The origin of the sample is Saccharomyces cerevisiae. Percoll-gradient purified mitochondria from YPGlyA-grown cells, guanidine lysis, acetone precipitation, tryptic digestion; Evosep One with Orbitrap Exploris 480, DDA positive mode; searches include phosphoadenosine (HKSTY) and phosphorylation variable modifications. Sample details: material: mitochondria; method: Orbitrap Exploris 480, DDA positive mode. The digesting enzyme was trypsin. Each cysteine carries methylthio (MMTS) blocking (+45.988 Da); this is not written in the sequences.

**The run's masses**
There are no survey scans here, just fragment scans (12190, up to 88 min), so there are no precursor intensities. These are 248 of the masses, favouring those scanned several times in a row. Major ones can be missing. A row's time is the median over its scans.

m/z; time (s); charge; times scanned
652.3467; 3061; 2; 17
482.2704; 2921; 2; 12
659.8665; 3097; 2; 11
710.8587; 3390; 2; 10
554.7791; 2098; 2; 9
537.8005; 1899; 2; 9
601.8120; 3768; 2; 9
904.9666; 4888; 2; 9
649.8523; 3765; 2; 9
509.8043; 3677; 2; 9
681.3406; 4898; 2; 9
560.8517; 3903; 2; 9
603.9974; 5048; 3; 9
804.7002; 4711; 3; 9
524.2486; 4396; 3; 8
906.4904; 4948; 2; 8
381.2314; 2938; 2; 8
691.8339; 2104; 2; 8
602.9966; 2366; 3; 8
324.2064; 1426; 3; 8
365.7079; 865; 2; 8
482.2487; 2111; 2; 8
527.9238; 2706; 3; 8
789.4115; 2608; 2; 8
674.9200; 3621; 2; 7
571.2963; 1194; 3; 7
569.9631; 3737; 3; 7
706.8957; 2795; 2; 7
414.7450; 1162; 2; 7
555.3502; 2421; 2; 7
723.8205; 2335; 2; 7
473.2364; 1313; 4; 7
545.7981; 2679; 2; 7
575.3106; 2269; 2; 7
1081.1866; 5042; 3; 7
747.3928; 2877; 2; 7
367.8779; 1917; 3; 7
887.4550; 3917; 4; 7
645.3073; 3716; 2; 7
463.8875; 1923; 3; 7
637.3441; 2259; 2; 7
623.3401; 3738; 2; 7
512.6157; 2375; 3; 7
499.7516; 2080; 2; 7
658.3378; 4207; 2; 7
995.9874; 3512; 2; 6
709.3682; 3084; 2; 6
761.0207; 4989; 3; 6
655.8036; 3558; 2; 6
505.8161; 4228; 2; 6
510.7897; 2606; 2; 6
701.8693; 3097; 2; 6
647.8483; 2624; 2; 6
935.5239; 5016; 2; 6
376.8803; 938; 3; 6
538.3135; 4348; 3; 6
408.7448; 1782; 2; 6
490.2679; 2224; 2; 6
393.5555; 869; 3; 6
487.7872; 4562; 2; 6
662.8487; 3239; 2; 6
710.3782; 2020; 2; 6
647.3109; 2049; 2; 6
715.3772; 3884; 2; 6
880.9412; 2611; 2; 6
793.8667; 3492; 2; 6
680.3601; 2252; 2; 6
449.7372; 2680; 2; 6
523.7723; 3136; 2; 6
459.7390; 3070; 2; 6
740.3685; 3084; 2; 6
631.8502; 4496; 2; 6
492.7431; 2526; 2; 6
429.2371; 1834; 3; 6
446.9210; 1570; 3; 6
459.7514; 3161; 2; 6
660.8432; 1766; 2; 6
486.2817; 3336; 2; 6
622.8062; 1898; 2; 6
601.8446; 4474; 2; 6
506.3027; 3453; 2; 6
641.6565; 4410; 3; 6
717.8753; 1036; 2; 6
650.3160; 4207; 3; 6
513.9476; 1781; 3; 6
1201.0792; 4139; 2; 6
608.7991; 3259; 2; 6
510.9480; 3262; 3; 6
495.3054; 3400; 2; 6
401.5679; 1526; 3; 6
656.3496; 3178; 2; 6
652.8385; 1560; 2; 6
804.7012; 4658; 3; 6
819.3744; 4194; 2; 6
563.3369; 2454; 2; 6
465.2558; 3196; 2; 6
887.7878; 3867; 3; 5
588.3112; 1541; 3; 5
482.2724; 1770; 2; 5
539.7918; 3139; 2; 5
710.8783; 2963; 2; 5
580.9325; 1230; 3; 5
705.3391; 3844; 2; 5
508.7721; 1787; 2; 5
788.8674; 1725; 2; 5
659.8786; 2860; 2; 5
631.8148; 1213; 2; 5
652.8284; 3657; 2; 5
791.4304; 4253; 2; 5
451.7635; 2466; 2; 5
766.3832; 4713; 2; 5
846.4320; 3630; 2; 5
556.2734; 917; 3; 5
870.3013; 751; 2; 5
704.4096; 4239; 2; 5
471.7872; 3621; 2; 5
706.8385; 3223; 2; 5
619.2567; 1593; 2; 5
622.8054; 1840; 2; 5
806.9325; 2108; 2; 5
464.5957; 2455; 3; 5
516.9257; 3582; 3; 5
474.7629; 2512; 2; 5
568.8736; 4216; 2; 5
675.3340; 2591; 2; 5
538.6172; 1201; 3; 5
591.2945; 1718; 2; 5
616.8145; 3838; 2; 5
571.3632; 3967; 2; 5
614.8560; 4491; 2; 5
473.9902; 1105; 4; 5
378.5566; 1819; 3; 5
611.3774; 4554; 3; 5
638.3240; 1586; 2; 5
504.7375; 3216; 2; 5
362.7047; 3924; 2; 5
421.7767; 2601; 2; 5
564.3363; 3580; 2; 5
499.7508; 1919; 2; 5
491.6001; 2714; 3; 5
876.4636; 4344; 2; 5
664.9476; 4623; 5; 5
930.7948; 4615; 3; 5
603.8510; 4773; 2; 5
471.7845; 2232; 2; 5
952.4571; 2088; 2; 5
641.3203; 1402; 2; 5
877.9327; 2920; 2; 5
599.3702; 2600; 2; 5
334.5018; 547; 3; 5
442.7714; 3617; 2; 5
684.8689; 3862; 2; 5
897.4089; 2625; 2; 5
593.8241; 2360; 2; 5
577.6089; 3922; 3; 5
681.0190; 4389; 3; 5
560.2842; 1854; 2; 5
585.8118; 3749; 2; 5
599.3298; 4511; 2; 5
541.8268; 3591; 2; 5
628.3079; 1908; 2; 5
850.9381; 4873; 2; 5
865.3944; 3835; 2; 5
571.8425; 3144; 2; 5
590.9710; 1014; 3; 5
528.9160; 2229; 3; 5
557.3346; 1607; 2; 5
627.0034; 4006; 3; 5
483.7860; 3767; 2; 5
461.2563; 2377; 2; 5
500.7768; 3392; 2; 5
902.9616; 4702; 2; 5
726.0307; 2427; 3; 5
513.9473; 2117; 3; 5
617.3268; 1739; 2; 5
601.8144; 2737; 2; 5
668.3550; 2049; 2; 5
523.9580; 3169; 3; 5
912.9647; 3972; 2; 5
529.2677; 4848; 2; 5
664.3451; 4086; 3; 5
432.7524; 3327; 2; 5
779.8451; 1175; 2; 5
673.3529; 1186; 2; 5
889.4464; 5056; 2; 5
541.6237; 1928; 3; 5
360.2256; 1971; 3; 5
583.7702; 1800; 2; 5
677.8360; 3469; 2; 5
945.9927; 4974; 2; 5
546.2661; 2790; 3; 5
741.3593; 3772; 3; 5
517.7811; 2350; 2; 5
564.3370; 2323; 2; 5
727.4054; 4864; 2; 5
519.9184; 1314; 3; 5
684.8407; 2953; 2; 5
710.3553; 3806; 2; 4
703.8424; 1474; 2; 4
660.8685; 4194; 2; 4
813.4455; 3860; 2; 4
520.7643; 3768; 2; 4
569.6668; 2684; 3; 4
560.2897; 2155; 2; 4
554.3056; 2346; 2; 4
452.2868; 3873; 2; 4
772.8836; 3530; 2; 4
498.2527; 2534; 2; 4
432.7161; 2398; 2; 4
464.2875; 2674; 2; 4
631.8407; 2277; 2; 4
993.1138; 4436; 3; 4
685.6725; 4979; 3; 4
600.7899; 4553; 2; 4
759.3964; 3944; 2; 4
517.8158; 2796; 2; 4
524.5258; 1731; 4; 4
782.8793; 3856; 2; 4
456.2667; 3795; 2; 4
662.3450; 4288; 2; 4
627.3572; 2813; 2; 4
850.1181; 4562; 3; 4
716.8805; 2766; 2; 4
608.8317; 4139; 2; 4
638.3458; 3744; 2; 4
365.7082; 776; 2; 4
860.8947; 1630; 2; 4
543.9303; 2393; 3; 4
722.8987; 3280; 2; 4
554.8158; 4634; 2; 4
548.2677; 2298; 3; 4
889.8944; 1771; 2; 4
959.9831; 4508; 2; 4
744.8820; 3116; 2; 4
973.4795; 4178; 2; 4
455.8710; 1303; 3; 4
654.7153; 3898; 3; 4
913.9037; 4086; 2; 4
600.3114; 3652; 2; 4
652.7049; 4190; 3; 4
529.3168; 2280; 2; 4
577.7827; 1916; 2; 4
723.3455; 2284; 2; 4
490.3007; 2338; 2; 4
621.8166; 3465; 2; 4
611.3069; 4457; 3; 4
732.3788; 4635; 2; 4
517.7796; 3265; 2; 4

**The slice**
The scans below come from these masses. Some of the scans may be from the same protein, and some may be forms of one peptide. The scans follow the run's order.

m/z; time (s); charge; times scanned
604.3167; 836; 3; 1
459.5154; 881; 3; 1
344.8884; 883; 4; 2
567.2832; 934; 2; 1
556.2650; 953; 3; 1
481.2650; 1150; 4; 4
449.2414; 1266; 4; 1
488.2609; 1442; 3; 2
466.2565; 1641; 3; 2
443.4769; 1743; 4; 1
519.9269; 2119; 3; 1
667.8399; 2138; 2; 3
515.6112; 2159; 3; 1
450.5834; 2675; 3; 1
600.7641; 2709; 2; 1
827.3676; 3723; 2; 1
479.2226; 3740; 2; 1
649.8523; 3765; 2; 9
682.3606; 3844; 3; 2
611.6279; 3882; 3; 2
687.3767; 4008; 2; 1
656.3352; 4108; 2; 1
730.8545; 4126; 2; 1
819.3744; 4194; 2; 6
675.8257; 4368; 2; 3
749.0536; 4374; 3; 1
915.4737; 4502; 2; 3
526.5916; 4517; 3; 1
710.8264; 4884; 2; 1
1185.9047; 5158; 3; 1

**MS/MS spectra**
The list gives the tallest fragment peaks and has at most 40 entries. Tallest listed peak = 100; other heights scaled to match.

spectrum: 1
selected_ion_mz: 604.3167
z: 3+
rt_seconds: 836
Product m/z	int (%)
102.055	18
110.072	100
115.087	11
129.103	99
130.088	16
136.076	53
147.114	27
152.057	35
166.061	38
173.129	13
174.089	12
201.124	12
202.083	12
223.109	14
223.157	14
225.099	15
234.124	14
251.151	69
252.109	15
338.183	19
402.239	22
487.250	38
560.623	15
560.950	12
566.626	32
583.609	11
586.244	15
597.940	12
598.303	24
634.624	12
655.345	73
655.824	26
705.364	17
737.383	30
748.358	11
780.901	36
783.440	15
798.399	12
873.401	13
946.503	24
Call: IHSPTETVYKPAPNEK
Reliability: strong
Protein: Membrane-anchored lipid-binding protein LAM4 (LAM4, P38800)
Fragment ions: 102.055 -> imm(E) | 110.072 -> imm(H) | 129.103 -> y1-H2O | 130.088 -> y1-NH3 | 136.076 -> imm(Y) | 147.114 -> y1 | 173.129 -> internal TV-CO | 201.124 -> internal TV | 223.157 -> a2 | 225.099 -> internal HS | 251.151 -> b2 | 338.183 -> b3 | 487.250 -> y4 | 566.626 -> y15³⁺ | 655.345 -> y6 | 737.383 -> y13²⁺ | 748.358 -> b7-H2O | 780.901 -> y14²⁺ | 783.440 -> y7 | 946.503 -> y8

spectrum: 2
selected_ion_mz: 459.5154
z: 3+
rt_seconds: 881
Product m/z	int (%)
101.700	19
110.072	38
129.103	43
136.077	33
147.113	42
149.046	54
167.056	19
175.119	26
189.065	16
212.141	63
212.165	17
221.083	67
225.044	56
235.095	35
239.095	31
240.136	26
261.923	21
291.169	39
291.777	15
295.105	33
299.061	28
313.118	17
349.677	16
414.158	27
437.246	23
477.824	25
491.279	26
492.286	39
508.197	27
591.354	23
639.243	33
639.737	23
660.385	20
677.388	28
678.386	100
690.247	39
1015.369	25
Call: VCISTHCHNDR
Reliability: very strong
Protein: 2-isopropylmalate synthase (LEU4, P06208) (or a close relative)
Fragment ions: 110.072 -> imm(H) | 175.119 -> y1 | 414.158 -> y6²⁺ | 508.197 -> y8²⁺ | 639.243 -> y10²⁺ | 690.247 -> y5 | 1015.369 -> y8

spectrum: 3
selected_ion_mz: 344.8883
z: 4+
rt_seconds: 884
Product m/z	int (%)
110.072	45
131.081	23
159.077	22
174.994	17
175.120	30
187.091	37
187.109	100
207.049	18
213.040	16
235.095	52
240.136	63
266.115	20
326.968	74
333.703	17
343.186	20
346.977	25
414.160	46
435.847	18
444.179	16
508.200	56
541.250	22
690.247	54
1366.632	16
Same neutral mass as scan 2, in a different charge state and at about the same time. The peaks in common include scan 2's y1, y5, y6²⁺ and y8²⁺.
Call: VCISTHCHNDR
Reliability: very strong
Protein: 2-isopropylmalate synthase (LEU4, P06208) (or a close relative)
Fragment ions: 110.072 -> imm(H) | 175.120 -> y1 | 414.160 -> y6²⁺ | 508.200 -> y8²⁺ | 541.250 -> y4 | 690.247 -> y5

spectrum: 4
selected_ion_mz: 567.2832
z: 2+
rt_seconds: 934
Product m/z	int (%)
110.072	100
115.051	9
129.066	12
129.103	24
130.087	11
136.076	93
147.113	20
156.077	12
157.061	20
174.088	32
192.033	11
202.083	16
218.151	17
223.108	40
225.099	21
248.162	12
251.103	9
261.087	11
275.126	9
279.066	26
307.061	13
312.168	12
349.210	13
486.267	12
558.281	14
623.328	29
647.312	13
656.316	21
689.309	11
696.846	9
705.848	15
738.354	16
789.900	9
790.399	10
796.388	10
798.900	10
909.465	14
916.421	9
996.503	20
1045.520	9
Call: HSISFQTDAK
Reliability: very strong
Protein: Probable phospholipase YOR022C, mitochondrial (YOR022C, Q12204)
Fragment ions: 110.072 -> imm(H) | 129.103 -> y1-H2O | 130.087 -> y1-NH3 | 147.113 -> y1 | 218.151 -> y2 | 225.099 -> b2 | 558.281 -> p-H2O²⁺ | 796.388 -> y7 | 909.465 -> y8 | 916.421 -> b8 | 996.503 -> y9

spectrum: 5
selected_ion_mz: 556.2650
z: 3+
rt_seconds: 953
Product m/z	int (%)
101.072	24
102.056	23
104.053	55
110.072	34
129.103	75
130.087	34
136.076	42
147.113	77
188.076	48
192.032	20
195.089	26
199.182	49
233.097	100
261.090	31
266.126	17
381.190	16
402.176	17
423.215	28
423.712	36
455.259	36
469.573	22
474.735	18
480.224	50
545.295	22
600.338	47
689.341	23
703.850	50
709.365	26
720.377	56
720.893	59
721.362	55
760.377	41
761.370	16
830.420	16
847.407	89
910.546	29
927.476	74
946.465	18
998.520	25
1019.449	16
Call: MEPSSHAPTEPDIQK
Reliability: strong
Protein: Membrane-anchored lipid-binding protein LAM4 (LAM4, P38800)
Fragment ions: 101.072 -> imm(Q) | 102.056 -> imm(E) | 104.053 -> imm(M) | 110.072 -> imm(H) | 129.103 -> y1-H2O | 130.087 -> y1-NH3 | 147.113 -> y1 | 233.097 -> a2 | 261.090 -> b2 | 469.573 -> y13³⁺ | 480.224 -> internal PSSHA | 600.338 -> y5 | 703.850 -> y13²⁺ | 830.420 -> y7 | 927.476 -> y8 | 998.520 -> y9
Further peaks fit a co-eluting peptide: GHAGVQGNVSAETHFR/3 at m/z 556.27, with 195.089 -> b2 | 266.126 -> b3 | 689.341 -> y5 | 760.377 -> y6 | 847.407 -> y7

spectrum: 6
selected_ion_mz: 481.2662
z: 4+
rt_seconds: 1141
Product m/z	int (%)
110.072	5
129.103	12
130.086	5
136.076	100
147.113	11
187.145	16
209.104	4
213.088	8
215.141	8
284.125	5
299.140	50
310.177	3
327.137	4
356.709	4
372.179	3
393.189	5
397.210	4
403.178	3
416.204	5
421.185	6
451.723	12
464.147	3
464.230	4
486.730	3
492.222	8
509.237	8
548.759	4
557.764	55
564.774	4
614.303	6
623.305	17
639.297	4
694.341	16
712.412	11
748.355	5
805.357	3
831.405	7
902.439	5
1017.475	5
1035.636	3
Call: ITDGNEEKPLLPTRPNK
Reliability: strong
Protein: F-actin capping regulator BSP1 (BSP1, Q06604)
Fragment ions: 129.103 -> y1-H2O | 130.086 -> y1-NH3 | 147.113 -> y1 | 187.145 -> a2 | 215.141 -> b2 | 356.709 -> y6²⁺ | 712.412 -> y6 | 1035.636 -> y9

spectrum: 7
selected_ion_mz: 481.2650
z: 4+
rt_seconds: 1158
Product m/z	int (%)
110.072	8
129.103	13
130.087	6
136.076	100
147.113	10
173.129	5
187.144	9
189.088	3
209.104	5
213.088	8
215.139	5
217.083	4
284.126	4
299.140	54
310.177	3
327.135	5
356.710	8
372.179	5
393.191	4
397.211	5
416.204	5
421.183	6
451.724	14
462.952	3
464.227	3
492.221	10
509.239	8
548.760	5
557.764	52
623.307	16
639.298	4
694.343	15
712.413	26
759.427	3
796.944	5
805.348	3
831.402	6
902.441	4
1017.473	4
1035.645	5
The same precursor as scan 6 and at about the same time. The peaks in common include scan 6's b2, y1, y6 and y6²⁺.
Call: ITDGNEEKPLLPTRPNK
Reliability: strong
Protein: F-actin capping regulator BSP1 (BSP1, Q06604)
Fragment ions: 129.103 -> y1-H2O | 130.087 -> y1-NH3 | 147.113 -> y1 | 187.144 -> a2 | 215.139 -> b2 | 356.710 -> y6²⁺ | 712.413 -> y6 | 759.427 -> y13-H2O²⁺ | 796.944 -> y14²⁺

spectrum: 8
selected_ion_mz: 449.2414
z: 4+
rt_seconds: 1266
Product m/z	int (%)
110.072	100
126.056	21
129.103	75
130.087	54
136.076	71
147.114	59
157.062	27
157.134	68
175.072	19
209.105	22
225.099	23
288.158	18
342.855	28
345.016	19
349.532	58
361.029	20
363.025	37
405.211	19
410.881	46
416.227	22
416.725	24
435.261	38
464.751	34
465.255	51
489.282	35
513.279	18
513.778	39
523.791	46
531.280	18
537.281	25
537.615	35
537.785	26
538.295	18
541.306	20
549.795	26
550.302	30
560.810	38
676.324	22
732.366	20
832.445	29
Call: AIHSHGAPFRPEYALK
Reliability: strong
Protein: Glutamyl-tRNA(Gln) amidotransferase subunit B, mitochondrial (PET112, P33893)
Fragment ions: 110.072 -> imm(H) | 129.103 -> y1-H2O | 130.087 -> y1-NH3 | 136.076 -> imm(Y) | 147.114 -> y1 | 157.134 -> a2 | 537.281 -> y14³⁺ | 537.615 -> y14³⁺ iso1 | 537.785 -> b10²⁺ | 560.810 -> y9²⁺ | 732.366 -> b13²⁺

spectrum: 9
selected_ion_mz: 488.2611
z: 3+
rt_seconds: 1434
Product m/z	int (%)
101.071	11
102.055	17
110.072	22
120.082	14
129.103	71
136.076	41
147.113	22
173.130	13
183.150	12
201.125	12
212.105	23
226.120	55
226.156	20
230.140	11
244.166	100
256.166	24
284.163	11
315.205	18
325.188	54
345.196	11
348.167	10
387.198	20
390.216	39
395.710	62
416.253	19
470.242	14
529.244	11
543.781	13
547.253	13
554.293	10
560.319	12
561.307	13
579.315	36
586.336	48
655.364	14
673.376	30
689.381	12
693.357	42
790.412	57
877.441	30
Call: KNFPVSPNYTAPK
Reliability: very strong
Protein: C-22 sterol desaturase ERG5 (ERG5, P54781)
Fragment ions: 120.082 -> imm(F) | 129.103 -> y1-H2O | 136.076 -> imm(Y) | 147.113 -> y1 | 212.105 -> internal PN | 226.120 -> b2-NH3 | 226.156 -> y2-H2O | 244.166 -> y2 | 284.163 -> internal PVS | 315.205 -> y3 | 387.198 -> y7-NH3²⁺ | 390.216 -> b3 | 395.710 -> y7²⁺ | 416.253 -> y4 | 470.242 -> b4-NH3 | 547.253 -> internal PNYTA | 561.307 -> y5-H2O | 579.315 -> y5 | 586.336 -> b5 | 655.364 -> b6-H2O | 673.376 -> b6 | 693.357 -> y6 | 790.412 -> y7 | 877.441 -> y8

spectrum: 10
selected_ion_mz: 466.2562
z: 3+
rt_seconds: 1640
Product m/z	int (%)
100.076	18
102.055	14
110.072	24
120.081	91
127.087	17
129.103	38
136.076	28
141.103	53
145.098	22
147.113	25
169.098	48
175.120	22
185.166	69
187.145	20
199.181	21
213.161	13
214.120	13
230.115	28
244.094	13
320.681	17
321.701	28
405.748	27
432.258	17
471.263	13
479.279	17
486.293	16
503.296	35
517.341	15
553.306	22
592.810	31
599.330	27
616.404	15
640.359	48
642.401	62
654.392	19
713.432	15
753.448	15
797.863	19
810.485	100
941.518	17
Call: LVNESTIHASLGR
Reliability: very strong
Protein: Membrane-anchored lipid-binding protein LAM4 (LAM4, P38800)
Fragment ions: 102.055 -> imm(E) | 110.072 -> imm(H) | 175.120 -> y1 | 185.166 -> a2 | 213.161 -> b2 | 320.681 -> y6²⁺ | 432.258 -> y4 | 471.263 -> y9²⁺ | 503.296 -> y5 | 592.810 -> y11²⁺ | 640.359 -> y6 | 753.448 -> y7 | 941.518 -> y9

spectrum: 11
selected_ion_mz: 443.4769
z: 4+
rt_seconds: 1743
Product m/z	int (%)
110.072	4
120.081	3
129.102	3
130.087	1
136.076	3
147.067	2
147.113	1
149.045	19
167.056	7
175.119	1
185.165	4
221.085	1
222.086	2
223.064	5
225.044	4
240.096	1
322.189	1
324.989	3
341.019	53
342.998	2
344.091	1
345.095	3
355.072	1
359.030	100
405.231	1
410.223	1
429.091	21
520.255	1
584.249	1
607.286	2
Call: KATIHTYLATSDM[Oxidation]FR
Reliability: weak
Protein: 2-isopropylmalate synthase (LEU4, P06208), if the peptide is right
Fragment ions: 110.072 -> imm(H) | 120.081 -> imm(F) | 136.076 -> imm(Y) | 175.119 -> y1 | 322.189 -> y2 | 520.255 -> y4-CH4SO | 584.249 -> y4 | 607.286 -> y5-CH4SO

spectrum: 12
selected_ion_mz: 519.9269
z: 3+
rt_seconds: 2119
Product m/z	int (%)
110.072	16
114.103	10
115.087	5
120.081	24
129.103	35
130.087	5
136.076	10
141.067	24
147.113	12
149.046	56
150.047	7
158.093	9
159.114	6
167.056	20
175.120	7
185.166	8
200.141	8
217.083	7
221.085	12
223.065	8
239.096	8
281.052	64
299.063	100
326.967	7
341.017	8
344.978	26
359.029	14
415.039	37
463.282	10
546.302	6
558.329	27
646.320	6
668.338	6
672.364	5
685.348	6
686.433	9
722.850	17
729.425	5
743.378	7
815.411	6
Call: IGDRPEFPNDLER
Reliability: strong
Protein: Probable phospholipase YOR022C, mitochondrial (YOR022C, Q12204)
Fragment ions: 120.081 -> imm(F) | 158.093 -> y1-NH3 | 175.120 -> y1 | 646.320 -> y5 | 668.338 -> b6 | 722.850 -> y12²⁺ | 743.378 -> y6 | 815.411 -> b7

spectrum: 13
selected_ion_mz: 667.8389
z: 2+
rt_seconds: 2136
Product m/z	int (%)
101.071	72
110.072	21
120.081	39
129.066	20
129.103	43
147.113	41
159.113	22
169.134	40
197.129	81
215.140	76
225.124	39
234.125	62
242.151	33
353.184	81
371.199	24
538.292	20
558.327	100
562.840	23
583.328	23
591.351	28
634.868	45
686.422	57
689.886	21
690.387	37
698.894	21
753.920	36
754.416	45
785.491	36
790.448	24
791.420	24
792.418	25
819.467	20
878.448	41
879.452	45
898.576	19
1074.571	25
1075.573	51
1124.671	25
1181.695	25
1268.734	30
Call: NFPVSPNYTAPK
Reliability: weak
Protein: C-22 sterol desaturase ERG5 (ERG5, P54781), if the peptide is right
Fragment ions: 120.081 -> imm(F) | 129.103 -> y1-H2O | 147.113 -> y1 | 234.125 -> a2

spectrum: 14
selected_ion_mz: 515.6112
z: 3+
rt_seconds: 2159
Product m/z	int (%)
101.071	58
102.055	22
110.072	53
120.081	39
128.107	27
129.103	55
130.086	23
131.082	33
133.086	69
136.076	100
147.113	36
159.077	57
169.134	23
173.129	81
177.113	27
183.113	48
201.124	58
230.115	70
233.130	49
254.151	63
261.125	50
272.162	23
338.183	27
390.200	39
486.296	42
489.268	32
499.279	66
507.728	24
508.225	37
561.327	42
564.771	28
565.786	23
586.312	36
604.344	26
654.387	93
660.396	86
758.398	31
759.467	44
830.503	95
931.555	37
Call: PYLPTYQTLHSPK
Reliability: weak
Also possible: DYIHSVADRVKNK (very weak)
Protein: Probable phospholipase YOR022C, mitochondrial (YOR022C, Q12204), if the peptide is right
Fragment ions (first sequence): 101.071 -> imm(Q) | 110.072 -> imm(H) | 129.103 -> y1-H2O | 130.086 -> y1-NH3 | 136.076 -> imm(Y) | 147.113 -> y1 | 233.130 -> a2 | 261.125 -> b2 | 586.312 -> y10²⁺

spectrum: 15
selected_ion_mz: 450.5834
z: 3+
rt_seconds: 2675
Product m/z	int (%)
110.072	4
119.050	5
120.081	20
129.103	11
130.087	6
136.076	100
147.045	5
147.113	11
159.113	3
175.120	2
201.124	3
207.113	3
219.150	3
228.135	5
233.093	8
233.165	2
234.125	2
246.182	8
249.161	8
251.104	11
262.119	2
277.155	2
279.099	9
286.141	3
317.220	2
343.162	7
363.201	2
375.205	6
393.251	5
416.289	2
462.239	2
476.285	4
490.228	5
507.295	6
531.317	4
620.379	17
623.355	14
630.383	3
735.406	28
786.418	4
Call: FVKPCVVDVAVK
Reliability: very strong
Protein: C-22 sterol desaturase ERG5 (ERG5, P54781)
Fragment ions: 120.081 -> imm(F) | 129.103 -> y1-H2O | 130.087 -> y1-NH3 | 147.113 -> y1 | 159.113 -> y3²⁺ | 219.150 -> a2 | 228.135 -> b4-NH3²⁺ | 246.182 -> y2 | 317.220 -> y3 | 416.289 -> y4 | 531.317 -> y5 | 630.383 -> y6
Further peaks fit a co-eluting peptide: YDLNFVK/2 at m/z 449.74, with 279.099 -> b2 | 393.251 -> y3 | 507.295 -> y4 | 620.379 -> y5 | 735.406 -> y6

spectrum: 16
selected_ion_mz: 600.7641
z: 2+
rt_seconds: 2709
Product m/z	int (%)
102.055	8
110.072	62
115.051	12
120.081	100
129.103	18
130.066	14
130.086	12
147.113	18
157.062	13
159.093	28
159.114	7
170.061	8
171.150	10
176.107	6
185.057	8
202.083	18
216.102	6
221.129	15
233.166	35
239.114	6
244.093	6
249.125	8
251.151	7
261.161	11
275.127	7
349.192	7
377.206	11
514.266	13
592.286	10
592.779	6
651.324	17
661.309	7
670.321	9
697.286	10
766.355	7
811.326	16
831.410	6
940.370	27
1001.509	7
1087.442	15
Call: IFENCAQMAK
Reliability: very strong
Protein: C-22 sterol desaturase ERG5 (ERG5, P54781)
Fragment ions: 102.055 -> imm(E) | 120.081 -> imm(F) | 129.103 -> y1-H2O | 130.086 -> y1-NH3 | 147.113 -> y1 | 233.166 -> a2 | 244.093 -> internal EN | 261.161 -> b2 | 349.192 -> y3 | 697.286 -> y6 | 811.326 -> y7 | 940.370 -> y8 | 1087.442 -> y9

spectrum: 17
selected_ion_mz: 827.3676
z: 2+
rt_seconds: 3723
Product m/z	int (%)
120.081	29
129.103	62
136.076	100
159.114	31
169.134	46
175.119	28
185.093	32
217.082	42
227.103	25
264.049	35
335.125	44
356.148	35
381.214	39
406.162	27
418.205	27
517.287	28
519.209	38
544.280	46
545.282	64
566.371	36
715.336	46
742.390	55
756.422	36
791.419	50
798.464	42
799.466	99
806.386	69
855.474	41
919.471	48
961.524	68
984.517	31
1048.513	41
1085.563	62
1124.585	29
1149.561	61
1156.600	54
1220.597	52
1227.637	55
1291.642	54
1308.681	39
Call: GCGVAATELGM[Oxidation]LAGADR
Reliability: strong
Protein: 2-isopropylmalate synthase (LEU4, P06208) (or a close relative)
Fragment ions: 175.119 -> y1 | 264.049 -> b3 | 418.205 -> y4 | 742.390 -> y8-CH4SO | 806.386 -> y8 | 855.474 -> y9-CH4SO | 919.471 -> y9 | 984.517 -> y10-CH4SO | 1048.513 -> y10 | 1085.563 -> y11-CH4SO | 1149.561 -> y11 | 1156.600 -> y12-CH4SO | 1220.597 -> y12 | 1227.637 -> y13-CH4SO | 1291.642 -> y13

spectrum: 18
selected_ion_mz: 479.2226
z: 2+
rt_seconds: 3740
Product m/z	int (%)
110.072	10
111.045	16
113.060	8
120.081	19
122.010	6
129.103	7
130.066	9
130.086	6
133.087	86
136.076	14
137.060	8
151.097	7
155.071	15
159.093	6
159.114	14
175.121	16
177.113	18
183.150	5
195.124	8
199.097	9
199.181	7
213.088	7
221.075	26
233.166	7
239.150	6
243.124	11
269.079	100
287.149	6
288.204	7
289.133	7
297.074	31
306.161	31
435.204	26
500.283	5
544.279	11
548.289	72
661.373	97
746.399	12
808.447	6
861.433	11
Call: CFIIEMR
Reliability: very strong
Protein: Tyrosine--tRNA ligase, mitochondrial (MSY1, P48527)
Fragment ions: 120.081 -> imm(F) | 122.010 -> a1 | 175.121 -> y1 | 269.079 -> a2 | 289.133 -> y2-NH3 | 297.074 -> b2 | 306.161 -> y2 | 435.204 -> y3 | 548.289 -> y4 | 661.373 -> y5 | 808.447 -> y6

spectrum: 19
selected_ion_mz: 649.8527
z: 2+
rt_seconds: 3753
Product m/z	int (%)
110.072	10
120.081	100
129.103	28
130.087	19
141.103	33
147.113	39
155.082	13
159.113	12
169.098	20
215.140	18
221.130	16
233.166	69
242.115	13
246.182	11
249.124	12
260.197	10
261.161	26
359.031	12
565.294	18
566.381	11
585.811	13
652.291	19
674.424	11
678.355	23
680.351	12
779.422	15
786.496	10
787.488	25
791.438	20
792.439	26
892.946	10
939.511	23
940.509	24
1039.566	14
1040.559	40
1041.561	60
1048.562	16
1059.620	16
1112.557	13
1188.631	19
Call: IFTFLNSSEIK
Reliability: strong
Protein: Tyrosine--tRNA ligase, mitochondrial (MSY1, P48527)
Fragment ions: 120.081 -> imm(F) | 129.103 -> y1-H2O | 130.087 -> y1-NH3 | 147.113 -> y1 | 233.166 -> a2 | 260.197 -> y2 | 261.161 -> b2

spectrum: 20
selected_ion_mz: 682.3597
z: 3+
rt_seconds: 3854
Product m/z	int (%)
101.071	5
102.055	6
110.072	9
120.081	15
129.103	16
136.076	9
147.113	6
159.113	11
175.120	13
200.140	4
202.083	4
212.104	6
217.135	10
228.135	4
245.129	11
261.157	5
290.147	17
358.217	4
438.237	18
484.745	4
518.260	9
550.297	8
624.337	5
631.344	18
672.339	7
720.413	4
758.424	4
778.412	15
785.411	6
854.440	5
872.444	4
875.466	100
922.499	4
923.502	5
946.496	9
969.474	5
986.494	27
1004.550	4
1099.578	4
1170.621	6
Call: SKVNENISNLAPFLIDDR
Reliability: very strong
Protein: Tyrosine--tRNA ligase, mitochondrial (MSY1, P48527)
Fragment ions: 102.055 -> imm(E) | 120.081 -> imm(F) | 175.120 -> y1 | 200.140 -> internal NI-CO | 202.083 -> internal SN | 217.135 -> internal PF-CO | 228.135 -> internal NI | 245.129 -> internal PF | 290.147 -> y2 | 438.237 -> y7²⁺ | 484.745 -> b9-H2O²⁺ | 518.260 -> y4 | 550.297 -> b10²⁺ | 631.344 -> y5 | 672.339 -> b6 | 778.412 -> y6 | 785.411 -> b7 | 854.440 -> b8-H2O | 872.444 -> b8 | 875.466 -> y7 | 946.496 -> y8 | 969.474 -> b9-NH3 | 986.494 -> b9 | 1099.578 -> b10 | 1170.621 -> b11

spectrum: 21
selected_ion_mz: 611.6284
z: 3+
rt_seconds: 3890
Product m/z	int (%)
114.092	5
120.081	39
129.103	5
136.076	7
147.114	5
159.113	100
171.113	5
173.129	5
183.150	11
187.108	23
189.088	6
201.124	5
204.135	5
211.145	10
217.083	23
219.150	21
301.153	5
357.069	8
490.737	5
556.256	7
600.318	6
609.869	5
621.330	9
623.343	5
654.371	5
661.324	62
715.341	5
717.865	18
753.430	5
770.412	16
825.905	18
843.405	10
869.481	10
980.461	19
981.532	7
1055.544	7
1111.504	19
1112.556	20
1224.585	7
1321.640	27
Call: FVDDDPYDLVQHLEK
Reliability: strong
Protein: Genetic interactor of prohibitins 3, mitochondrial (GEP3, Q08622)
Fragment ions: 120.081 -> imm(F) | 129.103 -> y1-H2O | 136.076 -> imm(Y) | 147.114 -> y1 | 219.150 -> a2 | 621.330 -> y10²⁺ | 753.430 -> y6 | 843.405 -> y14²⁺ | 981.532 -> y8

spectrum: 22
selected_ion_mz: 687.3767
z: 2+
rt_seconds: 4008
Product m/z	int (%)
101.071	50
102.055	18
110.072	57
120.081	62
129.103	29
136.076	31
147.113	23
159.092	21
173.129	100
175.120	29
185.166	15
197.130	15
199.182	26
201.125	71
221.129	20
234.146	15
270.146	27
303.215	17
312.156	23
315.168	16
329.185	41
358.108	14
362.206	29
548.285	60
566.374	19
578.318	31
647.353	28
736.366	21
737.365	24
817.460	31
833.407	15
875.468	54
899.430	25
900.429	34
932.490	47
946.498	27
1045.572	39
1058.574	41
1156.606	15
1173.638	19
Against scan 20, this peptide measures about 671.32 Da lighter. Shared peaks include scan 20's y1, y7 and y8. Shifted by that mass: scan 20's b8 to 201.125 (b2 here), b9 to 315.168 (b3 here).
Call: ISNLAPFLIDDR
Reliability: weak
Protein: Tyrosine--tRNA ligase, mitochondrial (MSY1, P48527), if the peptide is right
Fragment ions: 120.081 -> imm(F) | 173.129 -> a2 | 175.120 -> y1 | 201.125 -> b2 | 315.168 -> b3 | 578.318 -> y10-H2O²⁺ | 875.468 -> y7 | 946.498 -> y8 | 1156.606 -> y10-NH3 | 1173.638 -> y10

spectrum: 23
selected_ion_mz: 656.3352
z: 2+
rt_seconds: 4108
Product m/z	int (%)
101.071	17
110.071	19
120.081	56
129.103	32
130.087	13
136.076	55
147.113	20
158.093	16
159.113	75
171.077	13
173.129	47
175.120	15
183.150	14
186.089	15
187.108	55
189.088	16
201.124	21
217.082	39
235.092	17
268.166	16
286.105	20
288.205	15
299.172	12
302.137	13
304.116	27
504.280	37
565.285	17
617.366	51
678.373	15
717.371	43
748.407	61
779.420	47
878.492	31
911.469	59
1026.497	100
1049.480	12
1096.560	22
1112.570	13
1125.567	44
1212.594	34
Call: VSVDYMLSELR
Reliability: very strong
Protein: Membrane-anchored lipid-binding protein LAM4 (LAM4, P38800)
Fragment ions: 136.076 -> imm(Y) | 158.093 -> y1-NH3 | 159.113 -> a2 | 173.129 -> internal LS-CO | 175.120 -> y1 | 187.108 -> b2 | 189.088 -> internal SE-CO | 201.124 -> internal LS | 217.082 -> internal SE | 268.166 -> b3-H2O | 288.205 -> y2 | 302.137 -> internal SVD | 504.280 -> y4 | 617.366 -> y5 | 748.407 -> y6 | 911.469 -> y7 | 1026.497 -> y8 | 1125.567 -> y9 | 1212.594 -> y10

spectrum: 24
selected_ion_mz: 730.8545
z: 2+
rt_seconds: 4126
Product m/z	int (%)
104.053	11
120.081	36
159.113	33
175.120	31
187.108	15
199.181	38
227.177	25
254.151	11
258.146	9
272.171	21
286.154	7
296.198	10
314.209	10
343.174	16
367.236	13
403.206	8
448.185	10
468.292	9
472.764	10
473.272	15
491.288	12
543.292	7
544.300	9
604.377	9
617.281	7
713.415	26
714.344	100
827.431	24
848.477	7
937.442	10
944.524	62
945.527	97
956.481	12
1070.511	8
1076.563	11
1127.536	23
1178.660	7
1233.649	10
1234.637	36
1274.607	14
Call: SVFGNELPCPVPR
Reliability: very strong
Protein: NPC intracellular sterol transporter 1-related protein 1 (NCR1, Q12200)
Fragment ions: 120.081 -> imm(F) | 159.113 -> a2 | 175.120 -> y1 | 187.108 -> b2 | 272.171 -> y2 | 448.185 -> internal FGNE | 468.292 -> y4 | 617.281 -> y5 | 714.344 -> y6 | 827.431 -> y7 | 956.481 -> y8 | 1070.511 -> y9 | 1127.536 -> y10 | 1274.607 -> y11

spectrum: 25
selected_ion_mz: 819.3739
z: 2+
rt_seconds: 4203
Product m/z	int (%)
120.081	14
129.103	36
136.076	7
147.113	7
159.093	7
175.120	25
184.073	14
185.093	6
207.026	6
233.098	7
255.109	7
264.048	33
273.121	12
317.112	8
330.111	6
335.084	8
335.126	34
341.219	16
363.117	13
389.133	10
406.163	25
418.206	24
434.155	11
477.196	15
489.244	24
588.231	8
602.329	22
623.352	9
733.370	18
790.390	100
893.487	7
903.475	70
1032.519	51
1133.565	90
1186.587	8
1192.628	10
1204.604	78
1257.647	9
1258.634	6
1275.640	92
Relative to scan 17, this peptide measures about 15.99 Da lighter. The peaks in common include scan 17's b3, y1 and y4. Moved by the same mass: scan 17's y8 to 790.390, y9 to 903.475, y10 to 1032.519, y11 to 1133.565, y12 to 1204.604.
Call: GCGVAATELGMLAGADR
Reliability: very strong
Protein: 2-isopropylmalate synthase (LEU4, P06208) (or a close relative)
Fragment ions: 175.120 -> y1 | 207.026 -> b2 | 264.048 -> b3 | 273.121 -> y2-NH3 | 363.117 -> b4 | 418.206 -> y4 | 434.155 -> b5 | 489.244 -> y5 | 588.231 -> b7-H2O | 602.329 -> y6 | 733.370 -> y7 | 790.390 -> y8 | 903.475 -> y9 | 1032.519 -> y10 | 1133.565 -> y11 | 1186.587 -> y12-H2O | 1204.604 -> y12 | 1275.640 -> y13

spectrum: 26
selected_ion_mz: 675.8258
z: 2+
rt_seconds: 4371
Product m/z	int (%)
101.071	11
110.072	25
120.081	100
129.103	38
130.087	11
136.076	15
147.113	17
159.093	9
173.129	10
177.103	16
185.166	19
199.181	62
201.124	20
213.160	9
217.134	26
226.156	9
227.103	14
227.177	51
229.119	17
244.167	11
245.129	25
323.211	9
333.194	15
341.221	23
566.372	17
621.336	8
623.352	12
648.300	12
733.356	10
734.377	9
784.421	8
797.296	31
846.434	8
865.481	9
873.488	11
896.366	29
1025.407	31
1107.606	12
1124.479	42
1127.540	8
Call: LLVEVCGEEWK
Reliability: very strong
Protein: NPC intracellular sterol transporter 1-related protein 1 (NCR1, Q12200)
Fragment ions: 129.103 -> y1-H2O | 130.087 -> y1-NH3 | 147.113 -> y1 | 159.093 -> imm(W) | 199.181 -> a2 | 227.177 -> b2 | 333.194 -> y2 | 648.300 -> y5 | 797.296 -> y6 | 896.366 -> y7 | 1025.407 -> y8 | 1124.479 -> y9

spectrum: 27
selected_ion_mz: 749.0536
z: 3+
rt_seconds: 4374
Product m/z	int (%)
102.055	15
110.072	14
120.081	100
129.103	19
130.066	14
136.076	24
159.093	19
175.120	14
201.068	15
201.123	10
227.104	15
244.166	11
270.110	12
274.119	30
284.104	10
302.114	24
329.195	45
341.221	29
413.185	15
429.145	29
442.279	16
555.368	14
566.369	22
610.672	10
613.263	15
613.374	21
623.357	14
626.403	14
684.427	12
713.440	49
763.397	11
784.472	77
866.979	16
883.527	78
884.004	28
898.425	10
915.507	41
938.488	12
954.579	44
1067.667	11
Call: DWNPPLGLLHM[Oxidation]ENVPVELR
Reliability: strong
Protein: UPF0651 protein YPL107W, mitochondrial (YPL107W, Q02873)
Fragment ions: 102.055 -> imm(E) | 110.072 -> imm(H) | 159.093 -> imm(W) | 175.120 -> y1 | 274.119 -> a2 | 284.104 -> b2-H2O | 302.114 -> b2 | 610.672 -> y16³⁺ | 613.374 -> y5 | 866.979 -> y15²⁺ | 915.507 -> y16²⁺

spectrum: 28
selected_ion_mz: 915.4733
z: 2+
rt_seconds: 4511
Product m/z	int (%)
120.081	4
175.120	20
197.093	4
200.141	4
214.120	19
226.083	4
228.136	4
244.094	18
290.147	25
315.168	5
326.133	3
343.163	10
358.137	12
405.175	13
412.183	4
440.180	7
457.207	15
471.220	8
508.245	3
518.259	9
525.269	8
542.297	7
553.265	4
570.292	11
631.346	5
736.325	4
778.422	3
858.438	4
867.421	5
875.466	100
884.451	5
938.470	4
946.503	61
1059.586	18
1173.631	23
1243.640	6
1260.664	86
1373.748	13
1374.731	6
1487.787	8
Compared with scan 20, this peptide measures about 215.13 Da lighter. The peaks in common include scan 20's y1, y2, y4, y5, y7 and y8. Moved by the same mass: that scan's b6 to 457.207 (b4 here), b7 to 570.292 (b5 here), b10 to 884.451 (b8 here).
Call: VNENISNLAPFLIDDR
Reliability: very strong
Protein: Tyrosine--tRNA ligase, mitochondrial (MSY1, P48527)
Fragment ions: 120.081 -> imm(F) | 175.120 -> y1 | 197.093 -> b2-NH3 | 200.141 -> internal NI-CO | 214.120 -> b2 | 226.083 -> internal NE-H2O | 228.136 -> internal NI | 244.094 -> internal NE | 290.147 -> y2 | 315.168 -> a3 | 326.133 -> b3-NH3 | 343.163 -> b3 | 358.137 -> internal NEN | 405.175 -> y3 | 440.180 -> b4-NH3 | 457.207 -> b4 | 471.220 -> internal NENI | 518.259 -> y4 | 542.297 -> a5 | 553.265 -> b5-NH3 | 570.292 -> b5 | 631.346 -> y5 | 858.438 -> y7-NH3 | 867.421 -> b8-NH3 | 875.466 -> y7 | 884.451 -> b8 | 938.470 -> b9-NH3 | 946.503 -> y8 | 1059.586 -> y9 | 1173.631 -> y10 | 1243.640 -> y11-NH3 | 1260.664 -> y11 | 1373.748 -> y12 | 1487.787 -> y13

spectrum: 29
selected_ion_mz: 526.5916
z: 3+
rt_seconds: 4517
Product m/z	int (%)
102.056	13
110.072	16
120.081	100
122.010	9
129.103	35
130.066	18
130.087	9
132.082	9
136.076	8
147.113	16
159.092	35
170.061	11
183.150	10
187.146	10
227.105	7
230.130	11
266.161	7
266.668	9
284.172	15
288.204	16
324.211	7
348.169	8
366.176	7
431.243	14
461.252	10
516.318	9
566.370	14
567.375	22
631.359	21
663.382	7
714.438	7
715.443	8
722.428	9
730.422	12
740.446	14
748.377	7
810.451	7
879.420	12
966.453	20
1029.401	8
Call: WASGPLSCVSIFHK
Reliability: very strong
Protein: C-22 sterol desaturase ERG5 (ERG5, P54781)
Fragment ions: 110.072 -> imm(H) | 120.081 -> imm(F) | 129.103 -> y1-H2O | 130.087 -> y1-NH3 | 147.113 -> y1 | 159.092 -> imm(W) | 230.130 -> a2 | 266.161 -> y2-H2O | 284.172 -> y2 | 431.243 -> y3 | 631.359 -> y5 | 730.422 -> y6 | 879.420 -> y7 | 966.453 -> y8

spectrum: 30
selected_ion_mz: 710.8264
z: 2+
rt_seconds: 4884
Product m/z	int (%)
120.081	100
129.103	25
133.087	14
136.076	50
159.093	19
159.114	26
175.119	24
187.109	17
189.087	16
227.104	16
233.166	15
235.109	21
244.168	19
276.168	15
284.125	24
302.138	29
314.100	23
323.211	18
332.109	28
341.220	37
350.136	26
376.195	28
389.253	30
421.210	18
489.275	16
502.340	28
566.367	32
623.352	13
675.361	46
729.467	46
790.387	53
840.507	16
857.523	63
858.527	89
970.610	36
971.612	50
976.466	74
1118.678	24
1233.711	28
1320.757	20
Call: ESDIWDWISNR
Reliability: very strong
Protein: Membrane-anchored lipid-binding protein LAM4 (LAM4, P38800)
Fragment ions: 159.093 -> imm(W) | 175.119 -> y1 | 189.087 -> a2 | 314.100 -> b3-H2O | 332.109 -> b3 | 376.195 -> y3 | 489.275 -> y4 | 675.361 -> y5 | 790.387 -> y6 | 976.466 -> y7
Further peaks fit a co-eluting peptide: VSDFLQNLILTR/2 at m/z 709.90, with 187.109 -> b2 | 276.168 -> y2 | 302.138 -> b3 | 389.253 -> y3 | 502.340 -> y4 | 729.467 -> y6 | 857.523 -> y7 | 970.610 -> y8

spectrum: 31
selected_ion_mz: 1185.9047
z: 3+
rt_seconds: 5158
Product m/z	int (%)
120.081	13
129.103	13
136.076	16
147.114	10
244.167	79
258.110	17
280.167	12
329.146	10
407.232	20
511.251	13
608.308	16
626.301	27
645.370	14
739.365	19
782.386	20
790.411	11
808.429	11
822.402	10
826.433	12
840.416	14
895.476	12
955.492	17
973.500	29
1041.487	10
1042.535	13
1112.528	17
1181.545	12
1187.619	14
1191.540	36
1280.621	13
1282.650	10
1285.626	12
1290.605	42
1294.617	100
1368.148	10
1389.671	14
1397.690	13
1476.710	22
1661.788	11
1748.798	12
Call: SAGNAVFIDPSINTAYDVYQFFYNTLDADVPK
Reliability: weak
Protein: Tyrosine--tRNA ligase, mitochondrial (MSY1, P48527), if the peptide is right
Fragment ions: 120.081 -> imm(F) | 129.103 -> y1-H2O | 136.076 -> imm(Y) | 147.114 -> y1 | 244.167 -> y2 | 955.492 -> y9-NH3 | 1041.487 -> b11-H2O | 1282.650 -> y11 | 1389.671 -> y24-H2O²⁺ | 1661.788 -> y29-H2O²⁺

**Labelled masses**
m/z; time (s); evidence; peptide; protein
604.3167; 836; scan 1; IHSPTETVYKPAPNEK; LAM4
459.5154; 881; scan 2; VCISTHCHNDR; LEU4 (or a close relative)
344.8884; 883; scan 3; VCISTHCHNDR; LEU4 (or a close relative)
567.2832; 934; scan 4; HSISFQTDAK; YOR022C
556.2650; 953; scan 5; MEPSSHAPTEPDIQK; LAM4
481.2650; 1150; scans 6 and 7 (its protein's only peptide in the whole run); ITDGNEEKPLLPTRPNK; BSP1 (rests on one peptide)
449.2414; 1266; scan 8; AIHSHGAPFRPEYALK; PET112
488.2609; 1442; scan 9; KNFPVSPNYTAPK; ERG5
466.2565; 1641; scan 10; LVNESTIHASLGR; LAM4
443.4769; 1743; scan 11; KATIHTYLATSDM[Oxidation]FR (uncertain); LEU4, if the peptide is right
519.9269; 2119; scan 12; IGDRPEFPNDLER; YOR022C
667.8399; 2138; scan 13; NFPVSPNYTAPK (uncertain); ERG5, if the peptide is right
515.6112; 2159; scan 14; PYLPTYQTLHSPK (only a guess); YOR022C, if the peptide is right
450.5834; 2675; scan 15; FVKPCVVDVAVK; ERG5
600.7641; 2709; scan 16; IFENCAQMAK; ERG5
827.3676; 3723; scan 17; GCGVAATELGM[Oxidation]LAGADR; LEU4 (or a close relative)
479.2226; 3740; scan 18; CFIIEMR; MSY1
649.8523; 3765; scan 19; IFTFLNSSEIK; MSY1
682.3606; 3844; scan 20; SKVNENISNLAPFLIDDR; MSY1
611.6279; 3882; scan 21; FVDDDPYDLVQHLEK; GEP3
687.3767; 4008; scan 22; ISNLAPFLIDDR (uncertain); MSY1, if the peptide is right
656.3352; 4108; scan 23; VSVDYMLSELR; LAM4
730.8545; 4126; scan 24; SVFGNELPCPVPR; NCR1
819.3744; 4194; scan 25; GCGVAATELGMLAGADR; LEU4 (or a close relative)
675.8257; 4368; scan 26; LLVEVCGEEWK; NCR1
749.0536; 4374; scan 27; DWNPPLGLLHM[Oxidation]ENVPVELR; YPL107W
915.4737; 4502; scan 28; VNENISNLAPFLIDDR; MSY1
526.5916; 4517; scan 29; WASGPLSCVSIFHK; ERG5
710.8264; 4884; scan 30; ESDIWDWISNR; LAM4
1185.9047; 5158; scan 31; SAGNAVFIDPSINTAYDVYQFFYNTLDADVPK (uncertain); MSY1, if the peptide is right

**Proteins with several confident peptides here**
- Scans 1, 5, 10, 23 and 30: 5 peptides of Membrane-anchored lipid-binding protein LAM4 (LAM4, P38800). These scans cover residues 745-773, 950-964, 1122-1132 and 1283-1293 of its 1345 residues.
- Scans 2, 3, 17 and 25: 2 peptides of 2-isopropylmalate synthase (LEU4, P06208). These scans cover residues 270-297 of its 619 residues. Each could also come from a close relative. Scan 11 may belong here too.
- Scans 4 and 12: 2 peptides of Probable phospholipase YOR022C, mitochondrial (YOR022C, Q12204). These scans cover residues 414-423 and 544-556 of its 715 residues. Scan 14 may belong here too.
- Scans 9, 15, 16 and 29: 4 peptides of C-22 sterol desaturase ERG5 (ERG5, P54781). These scans cover residues 100-113, 133-144, 274-283 and 412-424 of its 538 residues. Scan 13 may belong here too.
- Scans 18, 19, 20 and 28: 4 peptides of Tyrosine--tRNA ligase, mitochondrial (MSY1, P48527). These scans cover residues 342-352, 458-475 and 486-492 of its 492 residues. Scans 22 and 31 may belong here too.
- Scans 24 and 26: 2 peptides of NPC intracellular sterol transporter 1-related protein 1 (NCR1, Q12200). These scans cover residues 33-45 and 59-69 of its 1170 residues.